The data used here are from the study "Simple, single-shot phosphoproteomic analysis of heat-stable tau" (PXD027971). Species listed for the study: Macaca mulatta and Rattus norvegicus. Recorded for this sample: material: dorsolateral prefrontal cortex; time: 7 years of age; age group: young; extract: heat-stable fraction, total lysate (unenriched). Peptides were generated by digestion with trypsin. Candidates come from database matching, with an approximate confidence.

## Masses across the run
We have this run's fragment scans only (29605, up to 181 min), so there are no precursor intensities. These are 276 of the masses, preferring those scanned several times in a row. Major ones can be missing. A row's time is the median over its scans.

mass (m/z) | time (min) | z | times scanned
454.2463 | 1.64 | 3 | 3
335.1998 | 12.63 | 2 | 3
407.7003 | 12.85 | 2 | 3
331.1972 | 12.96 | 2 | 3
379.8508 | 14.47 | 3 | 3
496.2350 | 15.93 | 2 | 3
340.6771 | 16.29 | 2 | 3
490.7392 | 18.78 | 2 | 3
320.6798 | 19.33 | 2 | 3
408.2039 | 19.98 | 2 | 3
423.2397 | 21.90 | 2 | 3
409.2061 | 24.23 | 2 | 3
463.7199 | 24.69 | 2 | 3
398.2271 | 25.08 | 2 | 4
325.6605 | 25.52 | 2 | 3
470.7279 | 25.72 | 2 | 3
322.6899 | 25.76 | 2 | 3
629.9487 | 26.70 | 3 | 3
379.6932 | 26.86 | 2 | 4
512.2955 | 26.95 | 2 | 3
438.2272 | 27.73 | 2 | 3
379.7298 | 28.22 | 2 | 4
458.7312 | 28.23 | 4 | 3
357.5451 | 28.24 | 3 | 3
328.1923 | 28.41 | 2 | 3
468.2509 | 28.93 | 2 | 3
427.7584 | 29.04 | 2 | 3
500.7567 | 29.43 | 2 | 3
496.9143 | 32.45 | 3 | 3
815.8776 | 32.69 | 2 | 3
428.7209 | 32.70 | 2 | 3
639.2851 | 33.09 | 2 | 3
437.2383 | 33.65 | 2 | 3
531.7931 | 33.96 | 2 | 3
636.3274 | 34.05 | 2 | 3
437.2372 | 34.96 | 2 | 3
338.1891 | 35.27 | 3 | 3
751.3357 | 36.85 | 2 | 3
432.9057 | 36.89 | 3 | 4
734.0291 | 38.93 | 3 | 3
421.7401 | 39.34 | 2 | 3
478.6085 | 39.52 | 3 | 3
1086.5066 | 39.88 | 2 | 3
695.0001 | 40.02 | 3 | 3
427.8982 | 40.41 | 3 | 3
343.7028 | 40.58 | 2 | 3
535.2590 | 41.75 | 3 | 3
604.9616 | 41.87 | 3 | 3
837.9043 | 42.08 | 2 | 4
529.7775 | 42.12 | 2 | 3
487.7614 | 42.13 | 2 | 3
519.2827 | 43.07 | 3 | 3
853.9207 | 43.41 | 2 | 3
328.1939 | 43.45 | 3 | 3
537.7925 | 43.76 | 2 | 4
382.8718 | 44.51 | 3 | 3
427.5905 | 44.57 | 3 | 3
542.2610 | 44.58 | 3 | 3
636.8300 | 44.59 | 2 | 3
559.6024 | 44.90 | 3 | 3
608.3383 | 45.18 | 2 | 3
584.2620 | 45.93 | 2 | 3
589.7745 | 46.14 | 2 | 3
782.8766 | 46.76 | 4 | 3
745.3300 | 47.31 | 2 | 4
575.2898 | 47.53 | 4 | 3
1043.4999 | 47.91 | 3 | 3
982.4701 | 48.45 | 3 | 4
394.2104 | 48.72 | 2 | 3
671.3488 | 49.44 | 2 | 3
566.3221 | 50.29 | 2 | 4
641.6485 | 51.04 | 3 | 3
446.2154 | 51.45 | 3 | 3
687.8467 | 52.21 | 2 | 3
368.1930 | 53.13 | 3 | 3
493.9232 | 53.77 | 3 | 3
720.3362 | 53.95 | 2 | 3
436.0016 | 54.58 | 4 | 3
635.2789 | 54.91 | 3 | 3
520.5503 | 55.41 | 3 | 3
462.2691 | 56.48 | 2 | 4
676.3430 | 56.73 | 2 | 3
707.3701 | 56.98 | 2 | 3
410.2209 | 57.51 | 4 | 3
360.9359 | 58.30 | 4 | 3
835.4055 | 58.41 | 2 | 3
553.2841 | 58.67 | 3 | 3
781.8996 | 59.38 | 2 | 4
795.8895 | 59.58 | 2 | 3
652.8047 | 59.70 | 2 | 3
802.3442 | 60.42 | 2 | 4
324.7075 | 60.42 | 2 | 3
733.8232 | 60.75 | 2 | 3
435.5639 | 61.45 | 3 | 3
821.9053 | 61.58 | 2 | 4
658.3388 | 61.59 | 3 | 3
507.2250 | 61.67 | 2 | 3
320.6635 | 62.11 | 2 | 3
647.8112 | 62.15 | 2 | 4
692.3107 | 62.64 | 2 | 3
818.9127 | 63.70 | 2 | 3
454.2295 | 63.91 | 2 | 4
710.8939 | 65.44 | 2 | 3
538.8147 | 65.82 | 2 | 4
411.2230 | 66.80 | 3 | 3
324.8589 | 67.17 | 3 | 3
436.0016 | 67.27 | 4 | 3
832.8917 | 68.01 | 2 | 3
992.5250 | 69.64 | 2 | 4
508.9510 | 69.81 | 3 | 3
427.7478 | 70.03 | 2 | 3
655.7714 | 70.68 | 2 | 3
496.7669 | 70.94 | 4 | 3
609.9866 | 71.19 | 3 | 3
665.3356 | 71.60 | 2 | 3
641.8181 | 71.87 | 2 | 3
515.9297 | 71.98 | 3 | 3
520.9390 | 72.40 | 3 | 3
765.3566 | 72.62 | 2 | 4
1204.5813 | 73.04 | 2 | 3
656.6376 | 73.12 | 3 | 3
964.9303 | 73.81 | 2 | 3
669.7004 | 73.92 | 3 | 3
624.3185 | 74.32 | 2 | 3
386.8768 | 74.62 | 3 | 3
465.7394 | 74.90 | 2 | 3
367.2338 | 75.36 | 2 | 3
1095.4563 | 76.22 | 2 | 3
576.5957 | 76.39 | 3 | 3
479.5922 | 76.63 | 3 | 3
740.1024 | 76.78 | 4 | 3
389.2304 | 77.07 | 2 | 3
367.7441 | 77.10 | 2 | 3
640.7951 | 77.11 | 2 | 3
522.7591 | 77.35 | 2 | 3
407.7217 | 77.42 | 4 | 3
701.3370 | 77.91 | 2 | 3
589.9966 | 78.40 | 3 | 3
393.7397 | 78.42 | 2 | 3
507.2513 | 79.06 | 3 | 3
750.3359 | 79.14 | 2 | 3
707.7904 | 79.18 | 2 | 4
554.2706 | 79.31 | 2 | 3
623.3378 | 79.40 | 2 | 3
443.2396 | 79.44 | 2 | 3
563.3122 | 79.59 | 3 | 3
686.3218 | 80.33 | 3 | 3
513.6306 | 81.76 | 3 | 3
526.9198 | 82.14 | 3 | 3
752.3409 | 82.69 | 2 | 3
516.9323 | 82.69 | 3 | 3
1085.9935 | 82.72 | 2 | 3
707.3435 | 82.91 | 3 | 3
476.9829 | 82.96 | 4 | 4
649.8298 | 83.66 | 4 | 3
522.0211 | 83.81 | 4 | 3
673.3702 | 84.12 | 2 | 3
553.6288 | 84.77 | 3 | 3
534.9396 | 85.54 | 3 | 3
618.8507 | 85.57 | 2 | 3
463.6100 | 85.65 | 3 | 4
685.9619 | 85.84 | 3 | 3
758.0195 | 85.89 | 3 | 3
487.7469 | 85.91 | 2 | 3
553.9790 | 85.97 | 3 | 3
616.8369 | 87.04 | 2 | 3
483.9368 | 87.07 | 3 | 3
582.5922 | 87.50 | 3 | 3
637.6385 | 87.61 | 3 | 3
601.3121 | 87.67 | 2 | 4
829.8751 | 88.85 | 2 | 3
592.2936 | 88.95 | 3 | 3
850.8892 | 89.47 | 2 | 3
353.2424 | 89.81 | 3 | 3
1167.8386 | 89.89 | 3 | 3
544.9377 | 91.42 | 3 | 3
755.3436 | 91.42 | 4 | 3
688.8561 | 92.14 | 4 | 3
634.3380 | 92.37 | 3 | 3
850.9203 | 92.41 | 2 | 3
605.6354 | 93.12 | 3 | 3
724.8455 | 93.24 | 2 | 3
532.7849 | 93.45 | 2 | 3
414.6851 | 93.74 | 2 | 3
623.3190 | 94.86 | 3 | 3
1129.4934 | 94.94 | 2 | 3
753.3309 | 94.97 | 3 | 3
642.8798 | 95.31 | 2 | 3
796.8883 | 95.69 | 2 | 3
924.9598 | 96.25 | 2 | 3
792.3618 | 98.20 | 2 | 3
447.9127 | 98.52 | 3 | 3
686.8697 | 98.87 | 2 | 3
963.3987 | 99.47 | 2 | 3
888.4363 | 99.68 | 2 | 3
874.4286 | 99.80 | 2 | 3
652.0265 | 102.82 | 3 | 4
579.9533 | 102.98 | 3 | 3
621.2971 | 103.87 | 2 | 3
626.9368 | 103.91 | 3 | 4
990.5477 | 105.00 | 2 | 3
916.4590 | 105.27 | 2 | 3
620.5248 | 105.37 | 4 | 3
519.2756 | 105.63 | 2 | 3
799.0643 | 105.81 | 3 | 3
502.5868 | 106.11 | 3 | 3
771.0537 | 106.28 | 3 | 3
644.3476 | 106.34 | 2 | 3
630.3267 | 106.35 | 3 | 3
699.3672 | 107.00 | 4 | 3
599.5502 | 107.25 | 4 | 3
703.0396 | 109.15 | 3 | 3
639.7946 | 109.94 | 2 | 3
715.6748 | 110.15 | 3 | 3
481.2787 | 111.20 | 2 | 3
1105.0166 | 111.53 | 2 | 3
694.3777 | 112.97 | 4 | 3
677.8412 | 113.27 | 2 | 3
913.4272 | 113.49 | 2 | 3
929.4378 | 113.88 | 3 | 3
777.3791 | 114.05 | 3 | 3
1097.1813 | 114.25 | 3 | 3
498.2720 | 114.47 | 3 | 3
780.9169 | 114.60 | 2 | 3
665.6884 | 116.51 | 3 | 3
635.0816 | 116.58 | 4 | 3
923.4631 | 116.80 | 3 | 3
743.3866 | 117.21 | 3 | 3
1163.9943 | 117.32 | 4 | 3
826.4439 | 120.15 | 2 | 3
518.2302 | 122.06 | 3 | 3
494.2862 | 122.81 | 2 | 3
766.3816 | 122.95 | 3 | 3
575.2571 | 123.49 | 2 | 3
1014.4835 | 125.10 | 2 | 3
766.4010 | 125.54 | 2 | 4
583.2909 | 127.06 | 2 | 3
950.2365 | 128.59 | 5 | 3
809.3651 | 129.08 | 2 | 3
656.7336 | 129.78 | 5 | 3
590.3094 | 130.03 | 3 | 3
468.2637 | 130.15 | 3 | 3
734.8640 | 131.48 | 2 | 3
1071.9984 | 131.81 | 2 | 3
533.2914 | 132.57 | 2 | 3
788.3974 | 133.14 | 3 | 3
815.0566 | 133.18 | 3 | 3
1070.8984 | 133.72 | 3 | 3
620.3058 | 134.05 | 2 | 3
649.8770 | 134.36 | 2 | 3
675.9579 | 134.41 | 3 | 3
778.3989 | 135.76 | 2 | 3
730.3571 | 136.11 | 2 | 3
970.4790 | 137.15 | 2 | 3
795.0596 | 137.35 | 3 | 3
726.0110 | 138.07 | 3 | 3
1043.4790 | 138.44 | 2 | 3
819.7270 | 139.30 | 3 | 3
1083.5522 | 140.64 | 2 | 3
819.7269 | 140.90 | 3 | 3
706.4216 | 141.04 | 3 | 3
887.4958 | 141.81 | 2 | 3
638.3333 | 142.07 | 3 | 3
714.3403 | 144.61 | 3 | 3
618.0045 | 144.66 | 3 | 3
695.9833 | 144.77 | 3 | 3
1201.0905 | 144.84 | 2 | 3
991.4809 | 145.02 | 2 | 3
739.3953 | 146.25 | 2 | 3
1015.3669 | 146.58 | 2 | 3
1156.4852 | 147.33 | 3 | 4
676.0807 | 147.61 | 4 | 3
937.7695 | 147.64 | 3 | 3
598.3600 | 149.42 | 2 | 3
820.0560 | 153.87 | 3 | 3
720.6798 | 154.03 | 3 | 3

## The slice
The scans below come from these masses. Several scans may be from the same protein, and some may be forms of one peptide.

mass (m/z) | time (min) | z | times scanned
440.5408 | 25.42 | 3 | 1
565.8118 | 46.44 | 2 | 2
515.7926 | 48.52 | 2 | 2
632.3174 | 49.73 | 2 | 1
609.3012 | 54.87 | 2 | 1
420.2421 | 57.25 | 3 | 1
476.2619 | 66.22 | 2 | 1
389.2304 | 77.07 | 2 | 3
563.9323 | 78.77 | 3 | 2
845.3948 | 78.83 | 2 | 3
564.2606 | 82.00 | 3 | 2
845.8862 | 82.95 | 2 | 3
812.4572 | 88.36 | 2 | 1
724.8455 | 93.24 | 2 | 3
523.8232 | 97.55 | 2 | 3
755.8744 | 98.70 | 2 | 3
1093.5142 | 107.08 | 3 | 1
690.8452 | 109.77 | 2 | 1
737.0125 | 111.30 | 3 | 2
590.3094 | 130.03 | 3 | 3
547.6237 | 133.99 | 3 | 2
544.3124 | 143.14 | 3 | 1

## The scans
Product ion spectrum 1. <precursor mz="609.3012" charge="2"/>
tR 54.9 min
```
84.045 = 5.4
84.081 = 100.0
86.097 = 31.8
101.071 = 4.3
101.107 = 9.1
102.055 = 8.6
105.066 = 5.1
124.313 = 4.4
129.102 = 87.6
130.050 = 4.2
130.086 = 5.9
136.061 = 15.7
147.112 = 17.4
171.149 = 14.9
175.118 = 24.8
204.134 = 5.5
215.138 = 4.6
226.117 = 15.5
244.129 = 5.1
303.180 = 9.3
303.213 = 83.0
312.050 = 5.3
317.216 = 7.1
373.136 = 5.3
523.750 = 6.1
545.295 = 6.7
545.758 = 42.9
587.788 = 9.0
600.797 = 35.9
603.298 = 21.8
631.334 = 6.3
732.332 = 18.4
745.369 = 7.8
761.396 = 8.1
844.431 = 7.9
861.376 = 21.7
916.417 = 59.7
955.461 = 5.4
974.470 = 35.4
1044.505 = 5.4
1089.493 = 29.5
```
Peak identities: 84.045 is E-H2O immonium, 84.081 is K-NH3 immonium, 86.097 is L/I immonium, 101.071 is Q immonium, 101.107 is a1+, 102.055 is E immonium, 175.118 is y1+, 226.117 is b2-H2O+, 244.129 is b2+, 303.180 is y2+, 600.797 is precursor-NH3++, 603.298 is y4+, 732.332 is y5+, 861.376 is y6+, 974.470 is y7+, 1089.493 is y8+
Top candidate: KDLEEWNQR
Assignment confidence: 99%
Other possibilities: none close

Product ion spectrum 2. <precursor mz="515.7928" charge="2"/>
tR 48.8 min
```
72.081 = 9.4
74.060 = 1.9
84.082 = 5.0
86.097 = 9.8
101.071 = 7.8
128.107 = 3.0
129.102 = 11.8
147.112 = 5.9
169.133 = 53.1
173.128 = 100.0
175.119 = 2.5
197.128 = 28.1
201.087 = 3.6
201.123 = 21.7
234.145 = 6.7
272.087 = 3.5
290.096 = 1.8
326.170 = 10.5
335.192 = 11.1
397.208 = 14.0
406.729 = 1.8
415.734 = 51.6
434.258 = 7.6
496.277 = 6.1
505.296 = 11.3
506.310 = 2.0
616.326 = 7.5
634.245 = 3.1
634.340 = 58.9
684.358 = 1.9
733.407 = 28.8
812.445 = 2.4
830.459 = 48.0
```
Peak identities: 72.081 is V immonium, 74.060 is a1+, 84.082 is K-NH3 immonium, 129.102 is y1-H2O+, 147.112 is y1+, 169.133 is internal-VP-CO, 173.128 is a2+, 197.128 is internal-VP, 201.087 is internal-EA, 201.123 is b2+, 234.145 is y2+, 326.170 is internal-PVE, 335.192 is y3+, 397.208 is internal-PVEA, 406.729 is y8-H2O++, 415.734 is y8++, 434.258 is y4+, 496.277 is internal-PVEAV, 505.296 is y5+, 616.326 is y6-H2O+, 634.340 is y6+, 733.407 is y7+, 812.445 is y8-H2O+, 830.459 is y8+
Top candidate: TVPVEAVTSK
Assignment confidence: 99%
Other possibilities: none close

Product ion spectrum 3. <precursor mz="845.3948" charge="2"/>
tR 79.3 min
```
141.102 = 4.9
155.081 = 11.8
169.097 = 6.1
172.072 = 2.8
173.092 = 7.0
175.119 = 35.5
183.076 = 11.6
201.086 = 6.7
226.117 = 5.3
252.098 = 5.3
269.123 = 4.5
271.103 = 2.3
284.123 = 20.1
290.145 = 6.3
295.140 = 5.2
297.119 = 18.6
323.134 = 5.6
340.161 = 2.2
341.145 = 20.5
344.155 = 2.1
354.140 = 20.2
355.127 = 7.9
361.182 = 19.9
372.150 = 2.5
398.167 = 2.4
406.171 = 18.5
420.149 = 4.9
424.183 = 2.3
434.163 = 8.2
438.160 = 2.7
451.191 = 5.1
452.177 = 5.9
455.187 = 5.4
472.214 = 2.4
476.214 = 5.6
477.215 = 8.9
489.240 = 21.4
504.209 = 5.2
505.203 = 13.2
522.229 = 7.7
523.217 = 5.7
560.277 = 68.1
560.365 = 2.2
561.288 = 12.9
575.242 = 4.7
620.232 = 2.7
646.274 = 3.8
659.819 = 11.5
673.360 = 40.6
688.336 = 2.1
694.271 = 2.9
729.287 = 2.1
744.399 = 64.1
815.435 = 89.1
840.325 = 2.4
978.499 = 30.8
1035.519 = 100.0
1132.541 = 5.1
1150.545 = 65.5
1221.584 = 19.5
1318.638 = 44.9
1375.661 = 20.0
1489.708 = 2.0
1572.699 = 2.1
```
Peak identities: 141.102 is internal-PA-CO, 155.081 is internal-GP, 169.097 is internal-PA, 172.072 is internal-NG, 173.092 is a2+, 175.119 is y1+, 183.076 is b2-H2O+, 201.086 is b2+, 226.117 is internal-GPA, 269.123 is internal-NGP, 284.123 is internal-PAD, 290.145 is y2+, 297.119 is b3-H2O+, 340.161 is internal-ANGP, 341.145 is internal-GPAD, 344.155 is y3-NH3+, 354.140 is b4-H2O+, 355.127 is b4-NH3+, 361.182 is y3+, 372.150 is b4+, 451.191 is b5-H2O+, 452.177 is b5-NH3+, 472.214 is y4-NH3+, 489.240 is y4+, 504.209 is internal-PADGY, 522.229 is b6-H2O+, 523.217 is b6-NH3+, 560.277 is y5+, 575.242 is internal-PADGYA, 659.819 is y13++, 673.360 is y6+, 688.336 is y14++, 694.271 is b8-H2O+, 744.399 is y7+, 815.435 is y8+, 978.499 is y9+, 1035.519 is y10+, 1132.541 is y11-H2O+, 1150.545 is y11+, 1221.584 is y12+, 1318.638 is y13+, 1375.661 is y14+, 1489.708 is y15+
Top candidate: EANGPADGYAAIAQADR
Assignment confidence: 99%
Other possibilities: none close

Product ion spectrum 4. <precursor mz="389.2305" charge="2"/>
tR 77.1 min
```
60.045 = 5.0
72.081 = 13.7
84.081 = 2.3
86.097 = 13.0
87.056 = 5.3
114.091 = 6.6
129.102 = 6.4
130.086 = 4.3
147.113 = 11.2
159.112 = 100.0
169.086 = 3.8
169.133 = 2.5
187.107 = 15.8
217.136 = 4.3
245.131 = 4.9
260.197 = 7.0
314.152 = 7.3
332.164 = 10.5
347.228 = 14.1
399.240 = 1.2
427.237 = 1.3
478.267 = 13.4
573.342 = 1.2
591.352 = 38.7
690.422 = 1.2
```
Peak identities: 60.045 is a1+, 72.081 is V immonium, 84.081 is K-NH3 immonium, 86.097 is L/I immonium, 129.102 is y1-H2O+, 130.086 is y1-NH3+, 147.113 is y1+, 159.112 is a2+, 187.107 is b2+, 217.136 is internal-LM-CO, 245.131 is internal-LM, 260.197 is y2+, 314.152 is internal-LMS-H2O, 332.164 is internal-LMS, 347.228 is y3+, 478.267 is y4+, 573.342 is y5-H2O+, 591.352 is y5+, 690.422 is y6+
Top candidate: SVLMSLK
Assignment confidence: 99%
Other possibilities: none close

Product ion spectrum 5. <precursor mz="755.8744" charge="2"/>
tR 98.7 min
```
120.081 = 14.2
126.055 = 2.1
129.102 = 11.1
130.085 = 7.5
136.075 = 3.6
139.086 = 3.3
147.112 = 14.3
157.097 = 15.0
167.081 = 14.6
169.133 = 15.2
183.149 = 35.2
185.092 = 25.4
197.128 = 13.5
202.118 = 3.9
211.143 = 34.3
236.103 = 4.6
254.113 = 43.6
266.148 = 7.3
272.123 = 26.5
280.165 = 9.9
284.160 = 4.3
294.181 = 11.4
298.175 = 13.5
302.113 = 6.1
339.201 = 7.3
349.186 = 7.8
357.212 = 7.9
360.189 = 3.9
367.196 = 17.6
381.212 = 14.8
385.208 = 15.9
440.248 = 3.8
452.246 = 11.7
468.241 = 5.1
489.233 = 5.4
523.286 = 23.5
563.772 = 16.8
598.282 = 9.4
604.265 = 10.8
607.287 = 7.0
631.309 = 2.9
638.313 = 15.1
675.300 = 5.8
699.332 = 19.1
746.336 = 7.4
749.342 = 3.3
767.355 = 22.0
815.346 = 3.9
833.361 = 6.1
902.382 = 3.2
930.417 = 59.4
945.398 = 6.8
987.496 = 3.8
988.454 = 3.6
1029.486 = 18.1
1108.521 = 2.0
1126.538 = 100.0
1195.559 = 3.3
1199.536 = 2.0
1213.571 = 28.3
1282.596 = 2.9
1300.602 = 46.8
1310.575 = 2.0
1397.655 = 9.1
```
Peak identities: 120.081 is F immonium, 129.102 is y1-H2O+, 130.085 is y1-NH3+, 136.075 is Y immonium, 147.112 is y1+, 157.097 is internal-PS-CO, 167.081 is internal-PS-H2O, 169.133 is internal-PV-CO, 183.149 is a2+, 185.092 is internal-PS, 197.128 is internal-PV, 211.143 is b2+, 254.113 is internal-PSS-H2O, 266.148 is internal-SPV-H2O, 272.123 is internal-PSS, 280.165 is b3-H2O+, 284.160 is internal-SPV, 294.181 is y2+, 298.175 is b3+, 357.212 is a4+, 360.189 is internal-PVY, 367.196 is b4-H2O+, 381.212 is y3+, 385.208 is b4+, 452.246 is y4+, 468.241 is internal-PSSPV, 489.233 is internal-PVYE, 523.286 is y5+, 563.772 is y10++, 598.282 is y11-H2O++, 607.287 is y11++, 631.309 is internal-PSSPVY, 638.313 is y6+, 675.300 is internal-PVYEDA, 699.332 is y13++, 749.342 is y7-H2O+, 767.355 is y7+, 930.417 is y8+, 988.454 is b9+, 1029.486 is y9+, 1108.521 is y10-H2O+, 1126.538 is y10+, 1195.559 is y11-H2O+, 1213.571 is y11+, 1282.596 is y12-H2O+, 1300.602 is y12+, 1397.655 is y13+
Top candidate: LPSSPVYEDAASFK
Assignment confidence: 99%
Other possibilities: none close

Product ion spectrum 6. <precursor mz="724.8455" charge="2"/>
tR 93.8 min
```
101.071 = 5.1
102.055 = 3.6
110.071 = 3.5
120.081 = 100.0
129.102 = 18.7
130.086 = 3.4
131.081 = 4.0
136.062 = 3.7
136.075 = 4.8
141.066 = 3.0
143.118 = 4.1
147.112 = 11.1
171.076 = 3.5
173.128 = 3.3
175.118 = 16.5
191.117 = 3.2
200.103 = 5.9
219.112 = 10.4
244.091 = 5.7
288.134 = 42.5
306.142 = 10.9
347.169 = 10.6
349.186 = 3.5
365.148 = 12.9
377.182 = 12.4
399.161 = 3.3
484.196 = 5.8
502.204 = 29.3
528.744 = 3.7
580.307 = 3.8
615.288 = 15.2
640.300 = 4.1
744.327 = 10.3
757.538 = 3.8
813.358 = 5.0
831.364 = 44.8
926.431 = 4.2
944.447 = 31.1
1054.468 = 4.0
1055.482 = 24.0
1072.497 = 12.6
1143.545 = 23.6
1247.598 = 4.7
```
Peak identities: 101.071 is Q immonium, 102.055 is E immonium, 110.071 is H immonium, 120.081 is F immonium, 129.102 is y1-H2O+, 130.086 is y1-NH3+, 131.081 is a2+, 141.066 is b2-H2O+, 147.112 is y1+, 191.117 is internal-FA-CO, 200.103 is internal-AQ, 219.112 is internal-FA, 288.134 is b3-H2O+, 306.142 is b3+, 347.169 is internal-FAQ, 349.186 is a4+, 365.148 is y3+, 377.182 is b4+, 484.196 is y4-H2O+, 502.204 is y4+, 615.288 is y5+, 744.327 is y6+, 813.358 is y7-H2O+, 831.364 is y7+, 926.431 is y8-H2O+, 944.447 is y8+, 1055.482 is y9-NH3+, 1072.497 is y9+, 1143.545 is y10+
Top candidate: GTFAQLSELHCDK
Assignment confidence: 99%
Other possibilities: none close

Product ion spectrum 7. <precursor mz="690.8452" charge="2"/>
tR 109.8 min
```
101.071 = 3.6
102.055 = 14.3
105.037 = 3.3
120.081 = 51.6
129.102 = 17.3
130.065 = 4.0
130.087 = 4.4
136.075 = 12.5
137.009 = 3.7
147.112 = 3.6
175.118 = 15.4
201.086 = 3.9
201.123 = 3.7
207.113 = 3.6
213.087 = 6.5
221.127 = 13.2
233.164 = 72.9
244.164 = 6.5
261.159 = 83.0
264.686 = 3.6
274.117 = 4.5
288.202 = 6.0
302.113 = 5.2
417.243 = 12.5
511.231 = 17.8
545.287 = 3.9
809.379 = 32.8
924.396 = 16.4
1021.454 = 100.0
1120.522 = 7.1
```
Peak identities: 102.055 is E immonium, 120.081 is F immonium, 136.075 is Y immonium, 175.118 is y1+, 213.087 is internal-PD, 233.164 is a2+, 261.159 is b2+, 288.202 is y2+, 417.243 is y3+, 511.231 is y8++, 809.379 is y6+, 924.396 is y7+, 1021.454 is y8+, 1120.522 is y9+
Top candidate: FLVPDYNDEIR
Assignment confidence: 99%
Other possibilities: none close

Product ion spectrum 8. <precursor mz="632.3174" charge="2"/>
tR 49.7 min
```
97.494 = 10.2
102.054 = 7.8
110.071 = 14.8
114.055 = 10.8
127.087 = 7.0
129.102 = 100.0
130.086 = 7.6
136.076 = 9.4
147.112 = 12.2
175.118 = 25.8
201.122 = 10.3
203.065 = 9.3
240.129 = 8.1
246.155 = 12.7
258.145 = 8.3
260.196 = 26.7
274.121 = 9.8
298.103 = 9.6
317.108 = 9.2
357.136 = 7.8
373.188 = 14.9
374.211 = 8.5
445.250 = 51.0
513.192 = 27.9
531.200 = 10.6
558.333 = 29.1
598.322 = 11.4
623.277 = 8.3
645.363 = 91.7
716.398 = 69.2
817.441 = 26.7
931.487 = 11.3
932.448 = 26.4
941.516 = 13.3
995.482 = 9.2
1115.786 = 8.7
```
Peak identities: no assignments
Top candidate: unknown

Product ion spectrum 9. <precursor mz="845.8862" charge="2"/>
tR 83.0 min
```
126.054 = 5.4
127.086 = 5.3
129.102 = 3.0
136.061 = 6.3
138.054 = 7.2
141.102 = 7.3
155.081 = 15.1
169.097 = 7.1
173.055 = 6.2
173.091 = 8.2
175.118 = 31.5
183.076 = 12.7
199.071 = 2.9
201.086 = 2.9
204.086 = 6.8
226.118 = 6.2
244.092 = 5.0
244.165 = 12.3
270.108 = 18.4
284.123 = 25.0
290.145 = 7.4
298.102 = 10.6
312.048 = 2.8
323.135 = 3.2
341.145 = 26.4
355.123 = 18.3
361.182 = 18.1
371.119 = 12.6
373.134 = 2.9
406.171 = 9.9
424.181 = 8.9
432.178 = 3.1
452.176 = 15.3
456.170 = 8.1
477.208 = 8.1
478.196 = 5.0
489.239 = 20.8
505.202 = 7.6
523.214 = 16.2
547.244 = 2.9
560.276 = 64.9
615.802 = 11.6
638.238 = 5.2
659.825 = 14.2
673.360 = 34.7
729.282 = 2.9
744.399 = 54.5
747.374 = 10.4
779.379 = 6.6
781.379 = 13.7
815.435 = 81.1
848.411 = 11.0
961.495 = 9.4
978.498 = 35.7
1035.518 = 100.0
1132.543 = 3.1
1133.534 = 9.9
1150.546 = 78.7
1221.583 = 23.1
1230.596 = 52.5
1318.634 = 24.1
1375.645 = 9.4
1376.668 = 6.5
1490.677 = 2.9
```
Relative to scan 3, the neutral mass is about 0.98 Da heavier. The peaks in common include that scan's y8+, y9+, y10+, y11+, y12+, y13+, y13++ and y14+. Moved by the same mass: scan 3's b4+ to 373.134, y15+ to 1490.677.
Peak identities: 127.086 is internal-GP-CO, 141.102 is internal-PA-CO, 155.081 is internal-GP, 169.097 is internal-PA, 173.055 is internal-N[Deamidated]G, 173.091 is a2+, 175.118 is y1+, 183.076 is b2-H2O+, 201.086 is b2+, 226.118 is internal-GPA, 244.092 is internal-AN[Deamidated]G, 270.108 is internal-N[Deamidated]GP, 284.123 is internal-PAD, 290.145 is y2+, 298.102 is b3-H2O+, 341.145 is internal-AN[Deamidated]GP, 355.123 is b4-H2O+, 361.182 is y3+, 373.134 is b4+, 452.176 is b5-H2O+, 489.239 is y4+, 523.214 is b6-H2O+, 560.276 is y5+, 638.238 is b7-H2O+, 659.825 is y13++, 673.360 is y6+, 744.399 is y7+, 815.435 is y8+, 978.498 is y9+, 1035.518 is y10+, 1132.543 is y11-H2O+, 1150.546 is y11+, 1221.583 is y12+, 1318.634 is y13+, 1375.645 is y14+, 1490.677 is y15+
Top candidate: EAN[Deamidated]GPADGYAAIAQADR
Assignment confidence: 99%
Other possibilities: none close

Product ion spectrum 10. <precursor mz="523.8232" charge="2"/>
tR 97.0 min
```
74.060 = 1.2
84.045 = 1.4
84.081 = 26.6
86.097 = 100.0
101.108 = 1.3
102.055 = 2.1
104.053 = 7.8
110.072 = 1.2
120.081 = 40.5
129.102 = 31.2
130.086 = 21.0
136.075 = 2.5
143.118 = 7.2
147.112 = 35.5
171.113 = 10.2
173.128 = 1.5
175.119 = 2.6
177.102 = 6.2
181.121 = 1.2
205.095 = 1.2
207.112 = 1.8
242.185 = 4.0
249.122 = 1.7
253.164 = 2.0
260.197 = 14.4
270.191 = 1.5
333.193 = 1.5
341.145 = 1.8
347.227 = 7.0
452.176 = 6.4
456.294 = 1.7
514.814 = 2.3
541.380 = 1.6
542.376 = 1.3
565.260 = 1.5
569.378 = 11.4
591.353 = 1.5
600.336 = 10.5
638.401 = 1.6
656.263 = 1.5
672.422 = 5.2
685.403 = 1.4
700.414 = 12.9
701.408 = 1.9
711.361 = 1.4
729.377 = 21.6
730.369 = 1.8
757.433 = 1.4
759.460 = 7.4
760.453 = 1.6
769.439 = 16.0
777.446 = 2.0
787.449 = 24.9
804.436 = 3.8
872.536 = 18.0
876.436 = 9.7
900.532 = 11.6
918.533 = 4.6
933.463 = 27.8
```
Relative to scan 4, the neutral mass is about 269.19 Da heavier. Shared peaks include that scan's y1+, y2+, y3+ and y5+. Moved by the same mass: scan 4's b2+ to 456.294 (b4+ here).
Peak identities: 84.081 is K-NH3 immonium, 86.097 is L/I immonium, 101.108 is K immonium, 104.053 is M immonium, 129.102 is y1-H2O+, 130.086 is y1-NH3+, 147.112 is y1+, 242.185 is y2-H2O+, 253.164 is b2-NH3+, 260.197 is y2+, 270.191 is b2+, 347.227 is y3+, 456.294 is b4+, 514.814 is precursor-H2O++, 541.380 is a5+, 569.378 is b5+, 591.353 is y5+, 672.422 is a6+, 700.414 is b6+, 769.439 is b7-H2O+, 777.446 is y7+, 787.449 is b7+, 872.536 is a8+, 900.532 is b8+
Top candidate: LRSVLMSLK
Assignment confidence: 99%
Other possibilities: none close

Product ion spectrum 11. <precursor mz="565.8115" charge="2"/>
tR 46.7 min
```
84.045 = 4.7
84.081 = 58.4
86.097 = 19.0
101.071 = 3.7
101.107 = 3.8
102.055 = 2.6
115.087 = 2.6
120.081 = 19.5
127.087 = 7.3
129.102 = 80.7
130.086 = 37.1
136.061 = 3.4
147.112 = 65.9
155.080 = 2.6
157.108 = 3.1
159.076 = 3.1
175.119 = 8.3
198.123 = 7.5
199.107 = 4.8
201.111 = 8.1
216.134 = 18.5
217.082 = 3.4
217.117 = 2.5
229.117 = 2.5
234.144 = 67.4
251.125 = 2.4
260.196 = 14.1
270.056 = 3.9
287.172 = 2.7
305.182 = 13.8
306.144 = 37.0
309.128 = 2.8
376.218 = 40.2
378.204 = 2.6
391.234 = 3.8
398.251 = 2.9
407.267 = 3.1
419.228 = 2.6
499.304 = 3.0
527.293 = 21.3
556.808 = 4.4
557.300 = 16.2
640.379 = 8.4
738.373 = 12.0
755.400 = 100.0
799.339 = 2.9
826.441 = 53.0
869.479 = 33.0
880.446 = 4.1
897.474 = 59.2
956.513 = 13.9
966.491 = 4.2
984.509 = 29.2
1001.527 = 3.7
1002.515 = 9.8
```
Peak identities: 84.045 is E-H2O immonium, 84.081 is K-NH3 immonium, 86.097 is L/I immonium, 101.071 is Q immonium, 101.107 is K immonium, 102.055 is E immonium, 129.102 is y1-H2O+, 130.086 is y1-NH3+, 147.112 is y1+, 159.076 is internal-AS, 216.134 is y2-H2O+, 217.117 is y2-NH3+, 229.117 is internal-LD, 234.144 is y2+, 287.172 is y3-H2O+, 305.182 is y3+, 376.218 is y4+, 378.204 is b6++, 398.251 is b3+, 527.293 is b4+, 556.808 is precursor-H2O++, 557.300 is precursor-NH3++, 640.379 is b5+, 738.373 is b6-NH3+, 755.400 is b6+, 826.441 is b7+, 869.479 is a8+, 880.446 is b8-NH3+, 897.474 is b8+, 956.513 is y9-H2O+, 966.491 is b9-H2O+, 984.509 is b9+
Top candidate: RLQELDAASK
Assignment confidence: 99%
Other possibilities: none close

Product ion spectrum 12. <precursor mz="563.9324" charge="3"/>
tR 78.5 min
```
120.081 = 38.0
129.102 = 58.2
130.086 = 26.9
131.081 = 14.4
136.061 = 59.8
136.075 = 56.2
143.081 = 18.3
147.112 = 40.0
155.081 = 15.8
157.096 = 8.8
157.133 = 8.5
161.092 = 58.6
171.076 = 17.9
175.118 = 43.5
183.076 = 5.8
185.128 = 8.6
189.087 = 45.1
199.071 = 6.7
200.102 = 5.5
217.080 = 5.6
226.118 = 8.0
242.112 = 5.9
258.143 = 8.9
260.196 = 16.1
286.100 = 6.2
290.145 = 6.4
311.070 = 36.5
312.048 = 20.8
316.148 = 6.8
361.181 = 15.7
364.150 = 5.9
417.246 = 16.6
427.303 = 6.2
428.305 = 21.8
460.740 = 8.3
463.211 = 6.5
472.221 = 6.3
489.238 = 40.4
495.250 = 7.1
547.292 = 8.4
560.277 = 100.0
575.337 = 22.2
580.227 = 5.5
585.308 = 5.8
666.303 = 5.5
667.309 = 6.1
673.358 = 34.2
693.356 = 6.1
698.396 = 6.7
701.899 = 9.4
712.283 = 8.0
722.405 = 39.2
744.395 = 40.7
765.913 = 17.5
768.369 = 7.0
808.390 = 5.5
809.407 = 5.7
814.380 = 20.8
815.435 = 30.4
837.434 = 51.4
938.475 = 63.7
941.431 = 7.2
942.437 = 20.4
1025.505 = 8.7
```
Same neutral mass as scan 3, at another charge. Shared peaks include that scan's y1+, y2+, y3+, y4+, y5+, y6+, y7+ and y8+.
Peak identities: 136.075 is Y immonium, 175.118 is y1+, 183.076 is b2-H2O+, 226.118 is internal-GPA, 290.145 is y2+, 361.181 is y3+, 489.238 is y4+, 560.277 is y5+, 673.358 is y6+, 712.283 is b8+, 744.395 is y7+, 815.435 is y8+
Top candidate: EANGPADGYAAIAQADR
Assignment confidence: 99%
Other possibilities: none close
Another precursor seems to contribute: TSTDFSEVIK [z=2] - 147.112 is y1+, 189.087 is b2+, 260.196 is y2+, 575.337 is y5+, 722.405 is y6+, 837.434 is y7+, 938.475 is y8+, 1025.505 is y9+

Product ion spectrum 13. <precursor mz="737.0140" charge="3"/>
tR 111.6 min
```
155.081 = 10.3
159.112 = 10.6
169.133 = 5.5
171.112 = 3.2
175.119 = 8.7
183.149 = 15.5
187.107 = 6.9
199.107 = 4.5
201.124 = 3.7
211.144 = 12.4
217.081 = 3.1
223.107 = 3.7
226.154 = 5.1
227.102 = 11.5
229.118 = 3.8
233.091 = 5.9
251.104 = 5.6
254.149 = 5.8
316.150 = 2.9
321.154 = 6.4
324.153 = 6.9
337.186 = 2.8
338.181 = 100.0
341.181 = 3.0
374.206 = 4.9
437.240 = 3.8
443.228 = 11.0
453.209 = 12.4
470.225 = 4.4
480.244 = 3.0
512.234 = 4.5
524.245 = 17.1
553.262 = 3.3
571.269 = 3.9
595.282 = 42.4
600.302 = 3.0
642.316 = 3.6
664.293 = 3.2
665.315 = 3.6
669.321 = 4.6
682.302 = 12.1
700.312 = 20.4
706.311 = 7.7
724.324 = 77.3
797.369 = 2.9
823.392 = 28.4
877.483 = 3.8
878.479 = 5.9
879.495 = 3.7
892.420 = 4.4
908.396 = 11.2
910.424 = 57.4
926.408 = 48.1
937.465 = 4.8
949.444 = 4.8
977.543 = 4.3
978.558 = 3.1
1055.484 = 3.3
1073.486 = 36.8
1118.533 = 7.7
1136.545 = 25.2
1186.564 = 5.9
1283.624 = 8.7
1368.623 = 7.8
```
Peak identities: 155.081 is b2+, 159.112 is internal-VS-CO, 175.119 is y1+, 183.149 is internal-PL-CO, 187.107 is internal-VS, 199.107 is internal-EP-CO, 201.124 is internal-VE-CO, 211.144 is internal-PL, 217.081 is internal-SE, 223.107 is internal-YS-CO, 226.154 is a3+, 227.102 is internal-EP, 229.118 is internal-VE, 233.091 is internal-YS-H2O, 251.104 is internal-YS, 254.149 is b3+, 316.150 is internal-VSE, 321.154 is y2-NH3+, 324.153 is internal-PEP, 338.181 is y2+, 341.181 is b4+, 374.206 is internal-PLY, 437.240 is internal-PEPL, 453.209 is y3+, 470.225 is b5+, 524.245 is y4+, 553.262 is b6-H2O+, 571.269 is b6+, 595.282 is y5+, 600.302 is internal-PEPLY, 642.316 is y11++, 682.302 is b7-H2O+, 700.312 is b7+, 706.311 is y6-H2O+, 724.324 is y6+, 797.369 is b8+, 823.392 is y7+, 892.420 is y8-H2O+, 908.396 is b9-H2O+, 910.424 is y8+, 926.408 is b9+, 1055.484 is y9-H2O+, 1073.486 is y9+, 1118.533 is b11-H2O+, 1136.545 is b11+, 1186.564 is y10+, 1283.624 is y11+, 1368.623 is b13-H2O+
Top candidate: GPVSETEPEPLYSVEAADYR
Assignment confidence: 99%
Other possibilities: none close

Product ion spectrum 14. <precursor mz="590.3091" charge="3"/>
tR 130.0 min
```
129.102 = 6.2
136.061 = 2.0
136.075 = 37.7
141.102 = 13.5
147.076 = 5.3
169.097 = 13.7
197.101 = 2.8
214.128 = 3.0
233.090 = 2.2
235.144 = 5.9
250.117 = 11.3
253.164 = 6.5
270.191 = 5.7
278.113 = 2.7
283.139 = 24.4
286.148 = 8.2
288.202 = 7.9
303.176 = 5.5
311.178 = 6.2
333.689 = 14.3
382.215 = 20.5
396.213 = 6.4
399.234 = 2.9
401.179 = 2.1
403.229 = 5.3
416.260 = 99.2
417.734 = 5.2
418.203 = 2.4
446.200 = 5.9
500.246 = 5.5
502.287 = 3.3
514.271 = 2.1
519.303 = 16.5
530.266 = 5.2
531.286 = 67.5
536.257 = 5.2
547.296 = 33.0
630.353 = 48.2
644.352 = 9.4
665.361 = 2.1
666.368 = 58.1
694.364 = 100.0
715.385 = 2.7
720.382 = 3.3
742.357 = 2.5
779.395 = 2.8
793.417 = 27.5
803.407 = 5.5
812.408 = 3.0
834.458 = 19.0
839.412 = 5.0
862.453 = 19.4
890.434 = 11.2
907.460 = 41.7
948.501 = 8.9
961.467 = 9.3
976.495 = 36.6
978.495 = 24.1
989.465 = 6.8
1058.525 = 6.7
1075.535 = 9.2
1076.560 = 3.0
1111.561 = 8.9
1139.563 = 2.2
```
Peak identities: 136.075 is Y immonium, 141.102 is internal-PA-CO, 147.076 is y1+, 169.097 is internal-PA, 197.101 is b2-NH3+, 214.128 is b2+, 250.117 is internal-NY-CO, 270.191 is internal-LR, 278.113 is internal-NY, 283.139 is internal-PAN, 286.148 is y2-NH3+, 303.176 is y2+, 396.213 is b7++, 399.234 is y3-NH3+, 416.260 is y3+, 446.200 is internal-PANY, 519.303 is a5+, 530.266 is b5-NH3+, 531.286 is y4+, 547.296 is b5+, 630.353 is y5+, 666.368 is a6+, 694.364 is b6+, 793.417 is y6+, 803.407 is b14-NH3++, 834.458 is a8+, 862.453 is b8+, 890.434 is y7-NH3+, 907.460 is y7+, 948.501 is a9+, 961.467 is y8-NH3+, 976.495 is b9+, 978.495 is y8+, 1058.525 is y9-NH3+, 1111.561 is a10+, 1139.563 is b10+
Top candidate: GRYGLFPANYVDLRQ
Assignment confidence: 99%
Other possibilities: none close

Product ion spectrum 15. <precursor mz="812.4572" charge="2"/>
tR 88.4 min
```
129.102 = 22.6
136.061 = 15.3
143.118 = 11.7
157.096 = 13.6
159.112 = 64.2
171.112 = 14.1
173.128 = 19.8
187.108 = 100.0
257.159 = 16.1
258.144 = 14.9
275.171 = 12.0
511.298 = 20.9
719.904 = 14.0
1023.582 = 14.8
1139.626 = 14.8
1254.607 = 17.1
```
Peak identities: 129.102 is y1-H2O+, 159.112 is a2+, 187.108 is b2+, 257.159 is y2-H2O+, 258.144 is y2-NH3+, 275.171 is y2+, 511.298 is y4+, 1023.582 is y9+
Top candidate: SVVSLDGDKLVHVQK
Assignment confidence: 90%
Other possibilities: none close

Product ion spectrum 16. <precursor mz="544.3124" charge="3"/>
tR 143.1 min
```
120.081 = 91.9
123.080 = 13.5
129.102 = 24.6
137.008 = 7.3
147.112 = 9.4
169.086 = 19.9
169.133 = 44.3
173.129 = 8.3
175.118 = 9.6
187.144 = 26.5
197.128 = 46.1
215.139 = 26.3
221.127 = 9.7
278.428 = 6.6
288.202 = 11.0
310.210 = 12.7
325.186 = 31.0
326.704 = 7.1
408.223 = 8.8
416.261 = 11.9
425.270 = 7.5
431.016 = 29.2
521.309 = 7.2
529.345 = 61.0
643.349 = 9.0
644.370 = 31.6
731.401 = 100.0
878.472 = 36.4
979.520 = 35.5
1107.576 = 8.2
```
Peak identities: no assignments
Top candidate: unknown

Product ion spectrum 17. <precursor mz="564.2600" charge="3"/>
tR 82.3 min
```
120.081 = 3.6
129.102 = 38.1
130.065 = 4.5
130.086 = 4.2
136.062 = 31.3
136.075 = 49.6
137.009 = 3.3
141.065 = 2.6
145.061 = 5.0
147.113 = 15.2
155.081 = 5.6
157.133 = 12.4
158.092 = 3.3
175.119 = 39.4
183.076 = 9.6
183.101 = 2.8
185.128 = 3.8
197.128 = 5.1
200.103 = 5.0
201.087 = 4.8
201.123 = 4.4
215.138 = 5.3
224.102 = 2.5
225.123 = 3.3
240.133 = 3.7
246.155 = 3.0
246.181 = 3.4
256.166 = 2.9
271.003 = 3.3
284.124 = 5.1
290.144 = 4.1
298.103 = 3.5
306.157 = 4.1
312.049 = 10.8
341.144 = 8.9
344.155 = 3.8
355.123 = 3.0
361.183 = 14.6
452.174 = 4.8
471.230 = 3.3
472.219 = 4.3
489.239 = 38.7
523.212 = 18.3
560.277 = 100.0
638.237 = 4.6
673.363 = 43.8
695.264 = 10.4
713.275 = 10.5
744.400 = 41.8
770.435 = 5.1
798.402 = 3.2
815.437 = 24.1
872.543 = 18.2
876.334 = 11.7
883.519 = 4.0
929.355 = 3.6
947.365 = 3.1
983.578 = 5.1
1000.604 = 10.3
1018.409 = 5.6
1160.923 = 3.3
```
The same neutral mass as scan 9, in a different charge state. Shared peaks include that scan's y1+, y2+, y3+, y4+, y5+, y6+, y7+ and y8+.
Peak identities: 136.075 is Y immonium, 155.081 is internal-GP, 157.133 is internal-AI-CO, 158.092 is y1-NH3+, 175.119 is y1+, 183.076 is b2-H2O+, 185.128 is internal-AI, 200.103 is internal-AQ, 201.087 is b2+, 256.166 is internal-AAI, 284.124 is internal-PAD, 290.144 is y2+, 298.103 is b3-H2O+, 341.144 is internal-AN[Deamidated]GP, 344.155 is y3-NH3+, 355.123 is b4-H2O+, 361.183 is y3+, 452.174 is b5-H2O+, 471.230 is y4-H2O+, 472.219 is y4-NH3+, 489.239 is y4+, 523.212 is b6-H2O+, 560.277 is y5+, 638.237 is b7-H2O+, 673.363 is y6+, 695.264 is b8-H2O+, 713.275 is b8+, 744.400 is y7+, 798.402 is y8-NH3+, 815.437 is y8+, 876.334 is b9+, 929.355 is b10-H2O+, 947.365 is b10+, 1018.409 is b11+
Top candidate: EAN[Deamidated]GPADGYAAIAQADR
Assignment confidence: 98%
Other possibilities: none close

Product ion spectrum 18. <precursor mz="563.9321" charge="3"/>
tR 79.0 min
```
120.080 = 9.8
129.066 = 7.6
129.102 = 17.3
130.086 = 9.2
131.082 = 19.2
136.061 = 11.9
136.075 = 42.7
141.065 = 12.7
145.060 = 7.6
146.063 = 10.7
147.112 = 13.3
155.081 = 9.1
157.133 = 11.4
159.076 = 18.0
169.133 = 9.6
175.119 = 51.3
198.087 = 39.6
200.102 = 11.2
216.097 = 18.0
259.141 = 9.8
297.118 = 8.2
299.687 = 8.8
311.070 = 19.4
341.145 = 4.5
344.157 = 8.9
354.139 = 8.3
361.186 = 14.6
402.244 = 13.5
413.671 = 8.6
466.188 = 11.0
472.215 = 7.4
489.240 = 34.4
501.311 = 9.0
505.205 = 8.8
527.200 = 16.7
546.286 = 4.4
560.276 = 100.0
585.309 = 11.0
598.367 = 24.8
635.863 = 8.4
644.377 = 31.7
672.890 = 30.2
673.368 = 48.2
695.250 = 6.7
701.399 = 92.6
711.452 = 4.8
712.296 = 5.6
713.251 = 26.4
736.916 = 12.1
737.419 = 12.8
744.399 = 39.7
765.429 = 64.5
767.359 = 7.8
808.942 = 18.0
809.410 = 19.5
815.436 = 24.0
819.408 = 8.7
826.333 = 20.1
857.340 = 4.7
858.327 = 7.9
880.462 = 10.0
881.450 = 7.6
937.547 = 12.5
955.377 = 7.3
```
Same neutral mass as scan 3, at another charge and at about the same time. Recurring here: scan 3's y1+, y3+, y4+, y5+, y6+, y7+ and y8+.
Peak identities: 136.075 is Y immonium, 175.119 is y1+, 297.118 is b3-H2O+, 341.145 is internal-GPAD, 344.157 is y3-NH3+, 354.139 is b4-H2O+, 361.186 is y3+, 472.215 is y4-NH3+, 489.240 is y4+, 560.276 is y5+, 673.368 is y6+, 695.250 is b8-NH3+, 712.296 is b8+, 744.399 is y7+, 815.436 is y8+, 857.340 is b9-H2O+, 858.327 is b9-NH3+
Top candidate: EANGPADGYAAIAQADR
Assignment confidence: 99%
Other possibilities: none close
Another precursor seems to contribute: ASGAGGPPRPEIPVGAVR [z=3] - 159.076 is b2+, 216.097 is b3+, 402.244 is y4+, 501.311 is y5+, 598.367 is y6+, 711.452 is y7+, 937.547 is y9+

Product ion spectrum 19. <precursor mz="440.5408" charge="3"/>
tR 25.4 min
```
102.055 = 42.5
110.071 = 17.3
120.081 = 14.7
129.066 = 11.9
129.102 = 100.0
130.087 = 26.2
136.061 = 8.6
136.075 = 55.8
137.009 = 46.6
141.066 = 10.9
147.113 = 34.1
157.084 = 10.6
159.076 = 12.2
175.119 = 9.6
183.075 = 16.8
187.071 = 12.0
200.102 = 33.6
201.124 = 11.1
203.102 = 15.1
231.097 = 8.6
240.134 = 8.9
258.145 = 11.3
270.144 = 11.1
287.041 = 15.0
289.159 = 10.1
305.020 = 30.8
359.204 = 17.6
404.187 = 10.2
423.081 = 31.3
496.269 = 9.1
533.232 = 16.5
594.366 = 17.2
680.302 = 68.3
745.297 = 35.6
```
Peak identities: no assignments
Top candidate: unidentified

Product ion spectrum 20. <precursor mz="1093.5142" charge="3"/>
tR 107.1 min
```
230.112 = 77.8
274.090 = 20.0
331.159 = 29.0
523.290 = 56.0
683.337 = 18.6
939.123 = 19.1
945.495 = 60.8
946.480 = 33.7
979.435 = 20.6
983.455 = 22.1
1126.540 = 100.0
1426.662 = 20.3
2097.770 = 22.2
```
Peak identities: 230.112 is b2+, 331.159 is b3+, 523.290 is y5+, 683.337 is b7+, 983.455 is y27+++, 1126.540 is y10+
Top candidate: TQTPPASPAPQPTEERLPSS[Phospho]PVYEDAASFK
Assignment confidence: 35%
Other possibilities: TQTPPASPAPQPTEERLPS[Phospho]SPVYEDAASFK, 10%; TQTPPASPAPQPT[Phospho]EERLPSSPVYEDAASFK, 5%; TQTPPAS[Phospho]PAPQPTEERLPSSPVYEDAASFK, 5%; none of these, 45%

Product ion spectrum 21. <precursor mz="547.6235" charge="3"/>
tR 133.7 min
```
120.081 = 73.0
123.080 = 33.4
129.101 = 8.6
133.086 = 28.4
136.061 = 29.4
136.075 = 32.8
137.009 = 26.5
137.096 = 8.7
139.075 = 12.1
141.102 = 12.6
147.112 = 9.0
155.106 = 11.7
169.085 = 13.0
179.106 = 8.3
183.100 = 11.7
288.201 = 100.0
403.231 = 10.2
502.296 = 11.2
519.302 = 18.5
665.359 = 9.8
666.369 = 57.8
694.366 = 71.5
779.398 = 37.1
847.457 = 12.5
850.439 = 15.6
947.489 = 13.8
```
Against scan 14, this peptide measures about 128.06 Da lighter. Shared peaks include that scan's b6+. Shifted by that mass: that scan's y3+ to 288.201 (y2+ here), y4+ to 403.231 (y3+ here), y5+ to 502.296 (y4+ here), y6+ to 665.359 (y5+ here), y7+ to 779.398 (y6+ here).
Peak identities: 120.081 is F immonium, 136.075 is Y immonium, 288.201 is y2+, 403.231 is y3+, 502.296 is y4+, 665.359 is y5+, 666.369 is a6+, 694.366 is b6+, 779.398 is y6+, 850.439 is y7+, 947.489 is y8+
Top candidate: GRYGLFPANYVDLR
Assignment confidence: 99%
Other possibilities: none close

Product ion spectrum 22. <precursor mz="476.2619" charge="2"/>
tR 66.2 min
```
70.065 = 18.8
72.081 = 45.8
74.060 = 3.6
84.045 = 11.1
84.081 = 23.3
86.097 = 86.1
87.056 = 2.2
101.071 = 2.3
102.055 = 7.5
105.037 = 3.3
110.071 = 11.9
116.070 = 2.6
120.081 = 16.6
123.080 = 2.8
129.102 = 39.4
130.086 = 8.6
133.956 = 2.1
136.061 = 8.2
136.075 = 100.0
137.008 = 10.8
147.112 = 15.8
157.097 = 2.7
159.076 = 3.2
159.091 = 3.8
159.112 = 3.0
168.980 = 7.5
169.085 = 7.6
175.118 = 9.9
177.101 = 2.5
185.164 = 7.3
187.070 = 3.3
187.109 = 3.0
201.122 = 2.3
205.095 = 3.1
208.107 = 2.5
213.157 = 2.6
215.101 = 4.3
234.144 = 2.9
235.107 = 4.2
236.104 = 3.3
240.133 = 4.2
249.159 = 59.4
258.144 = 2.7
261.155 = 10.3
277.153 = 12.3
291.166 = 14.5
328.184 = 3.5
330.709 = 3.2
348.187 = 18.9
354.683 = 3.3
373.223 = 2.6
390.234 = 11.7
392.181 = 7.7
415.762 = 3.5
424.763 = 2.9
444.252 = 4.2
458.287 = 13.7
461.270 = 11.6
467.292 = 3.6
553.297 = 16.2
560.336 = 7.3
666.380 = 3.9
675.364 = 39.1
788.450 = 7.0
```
Peak identities: 72.081 is V immonium, 84.081 is K-NH3 immonium, 86.097 is L/I immonium, 87.056 is N immonium, 129.102 is y1-H2O+, 130.086 is y1-NH3+, 136.075 is Y immonium, 147.112 is y1+, 185.164 is internal-VI-CO, 187.109 is internal-DV-CO, 201.122 is internal-IS, 213.157 is internal-VI, 215.101 is internal-DV, 249.159 is a2+, 261.155 is y2+, 277.153 is b2+, 328.184 is internal-LDV, 348.187 is y3+, 392.181 is b3+, 461.270 is y4+, 560.336 is y5+, 675.364 is y6+, 788.450 is y7+
Top candidate: YLDVISNK
Assignment confidence: 99%
Other possibilities: none close

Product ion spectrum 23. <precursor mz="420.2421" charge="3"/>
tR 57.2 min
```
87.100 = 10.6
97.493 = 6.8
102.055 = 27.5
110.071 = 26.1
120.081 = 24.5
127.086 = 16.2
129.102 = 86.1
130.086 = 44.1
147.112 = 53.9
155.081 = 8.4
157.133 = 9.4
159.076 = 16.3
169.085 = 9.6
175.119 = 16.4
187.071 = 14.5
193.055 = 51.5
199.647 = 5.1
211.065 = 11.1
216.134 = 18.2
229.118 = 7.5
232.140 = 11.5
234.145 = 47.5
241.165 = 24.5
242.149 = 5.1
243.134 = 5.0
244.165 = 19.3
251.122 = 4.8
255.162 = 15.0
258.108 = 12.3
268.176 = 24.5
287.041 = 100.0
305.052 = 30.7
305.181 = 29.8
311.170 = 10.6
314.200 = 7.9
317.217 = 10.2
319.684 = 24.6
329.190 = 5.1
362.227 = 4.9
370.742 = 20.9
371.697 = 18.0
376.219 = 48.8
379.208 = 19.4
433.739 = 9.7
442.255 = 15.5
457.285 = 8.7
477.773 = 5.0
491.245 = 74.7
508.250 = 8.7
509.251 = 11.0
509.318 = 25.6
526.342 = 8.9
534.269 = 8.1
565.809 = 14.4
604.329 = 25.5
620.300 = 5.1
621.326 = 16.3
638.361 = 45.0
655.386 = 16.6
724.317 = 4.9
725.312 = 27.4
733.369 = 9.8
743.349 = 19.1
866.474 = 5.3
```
Compared with scan 11, the neutral mass is about 128.10 Da heavier. Recurring here: that scan's y1+, y2+, y3+ and y4+. Moved by the same mass, divided by the ion's charge: scan 11's b3+ to 526.342 (b4+ here), b4+ to 655.386 (b5+ here), b6++ to 442.255 (b7++ here).
Peak identities: 102.055 is E immonium, 129.102 is y1-H2O+, 130.086 is y1-NH3+, 147.112 is y1+, 159.076 is internal-AS, 187.071 is internal-DA, 199.647 is b3++, 216.134 is y2-H2O+, 229.118 is internal-LD, 234.145 is y2+, 242.149 is internal-LQ, 243.134 is internal-EL, 255.162 is b4-NH3++, 258.108 is internal-QE, 268.176 is b2-NH3+, 305.181 is y3+, 319.684 is b5-NH3++, 376.219 is y4+, 433.739 is b7-NH3++, 442.255 is b7++, 477.773 is b8++, 491.245 is y5+, 509.318 is b4-NH3+, 526.342 is b4+, 565.809 is y10++, 604.329 is y6+, 638.361 is b5-NH3+, 655.386 is b5+, 733.369 is y7+, 866.474 is b7-NH3+
Top candidate: KRLQELDAASK
Assignment confidence: 99%
Other possibilities: none close

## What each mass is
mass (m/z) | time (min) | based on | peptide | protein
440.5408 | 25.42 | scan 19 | unlabelled | -
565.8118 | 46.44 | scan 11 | RLQELDAASK | CLTB
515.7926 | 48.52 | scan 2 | TVPVEAVTSK | CTTN
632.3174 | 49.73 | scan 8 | unlabelled | -
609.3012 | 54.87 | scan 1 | KDLEEWNQR | CLTB
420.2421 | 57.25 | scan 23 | KRLQELDAASK | CLTB
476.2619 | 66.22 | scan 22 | YLDVISNK | Khdrbs2
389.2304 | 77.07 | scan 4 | SVLMSLK | CLTB
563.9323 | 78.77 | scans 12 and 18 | EANGPADGYAAIAQADR | CLTB
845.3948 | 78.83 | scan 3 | EANGPADGYAAIAQADR | CLTB
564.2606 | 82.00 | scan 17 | EAN[Deamidated]GPADGYAAIAQADR | CLTB
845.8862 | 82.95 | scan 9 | EAN[Deamidated]GPADGYAAIAQADR | CLTB
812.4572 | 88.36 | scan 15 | SVVSLDGDKLVHVQK | Cytosolic fatty-acid binding proteins domain-containing protein (G7MQL6)
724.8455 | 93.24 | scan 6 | GTFAQLSELHCDK | HBB (or a close relative)
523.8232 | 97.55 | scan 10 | LRSVLMSLK | CLTB
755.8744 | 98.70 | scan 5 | LPSSPVYEDAASFK | CTTN
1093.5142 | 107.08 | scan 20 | TQTPPASPAPQPTEERLPSS[Phospho]PVYEDAASFK (only a guess) | CTTN, if the peptide is right
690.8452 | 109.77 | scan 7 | FLVPDYNDEIR | Khdrbs2
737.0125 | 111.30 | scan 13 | GPVSETEPEPLYSVEAADYR | CTTN
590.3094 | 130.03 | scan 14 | GRYGLFPANYVDLRQ | CTTN
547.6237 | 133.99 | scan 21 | GRYGLFPANYVDLR | CTTN
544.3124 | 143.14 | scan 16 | unlabelled | -

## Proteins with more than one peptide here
- Scans 1, 3, 4, 9, 10, 11, 12, 17, 18 and 23: 6 peptides of Clathrin light chain (CLTB, H9FPR6). These scans cover residues 79-95, 112-122, 134-142 and 215-223 of its 229 residues.
- Scans 2, 5, 13, 14 and 21: 5 peptides of Src substrate cortactin (CTTN, A0A1D5RDP4). These scans cover residues 353-362, 431-444, 451-470 and 552-566 of its 566 residues. Scan 20 may belong here too.
- Scans 7 and 22: 2 peptides of KH domain-containing, RNA-binding, signal transduction-associated protein 2 (Khdrbs2, Q920F3, Rattus norvegicus). These scans cover residues 49-56 and 158-168 of its 349 residues.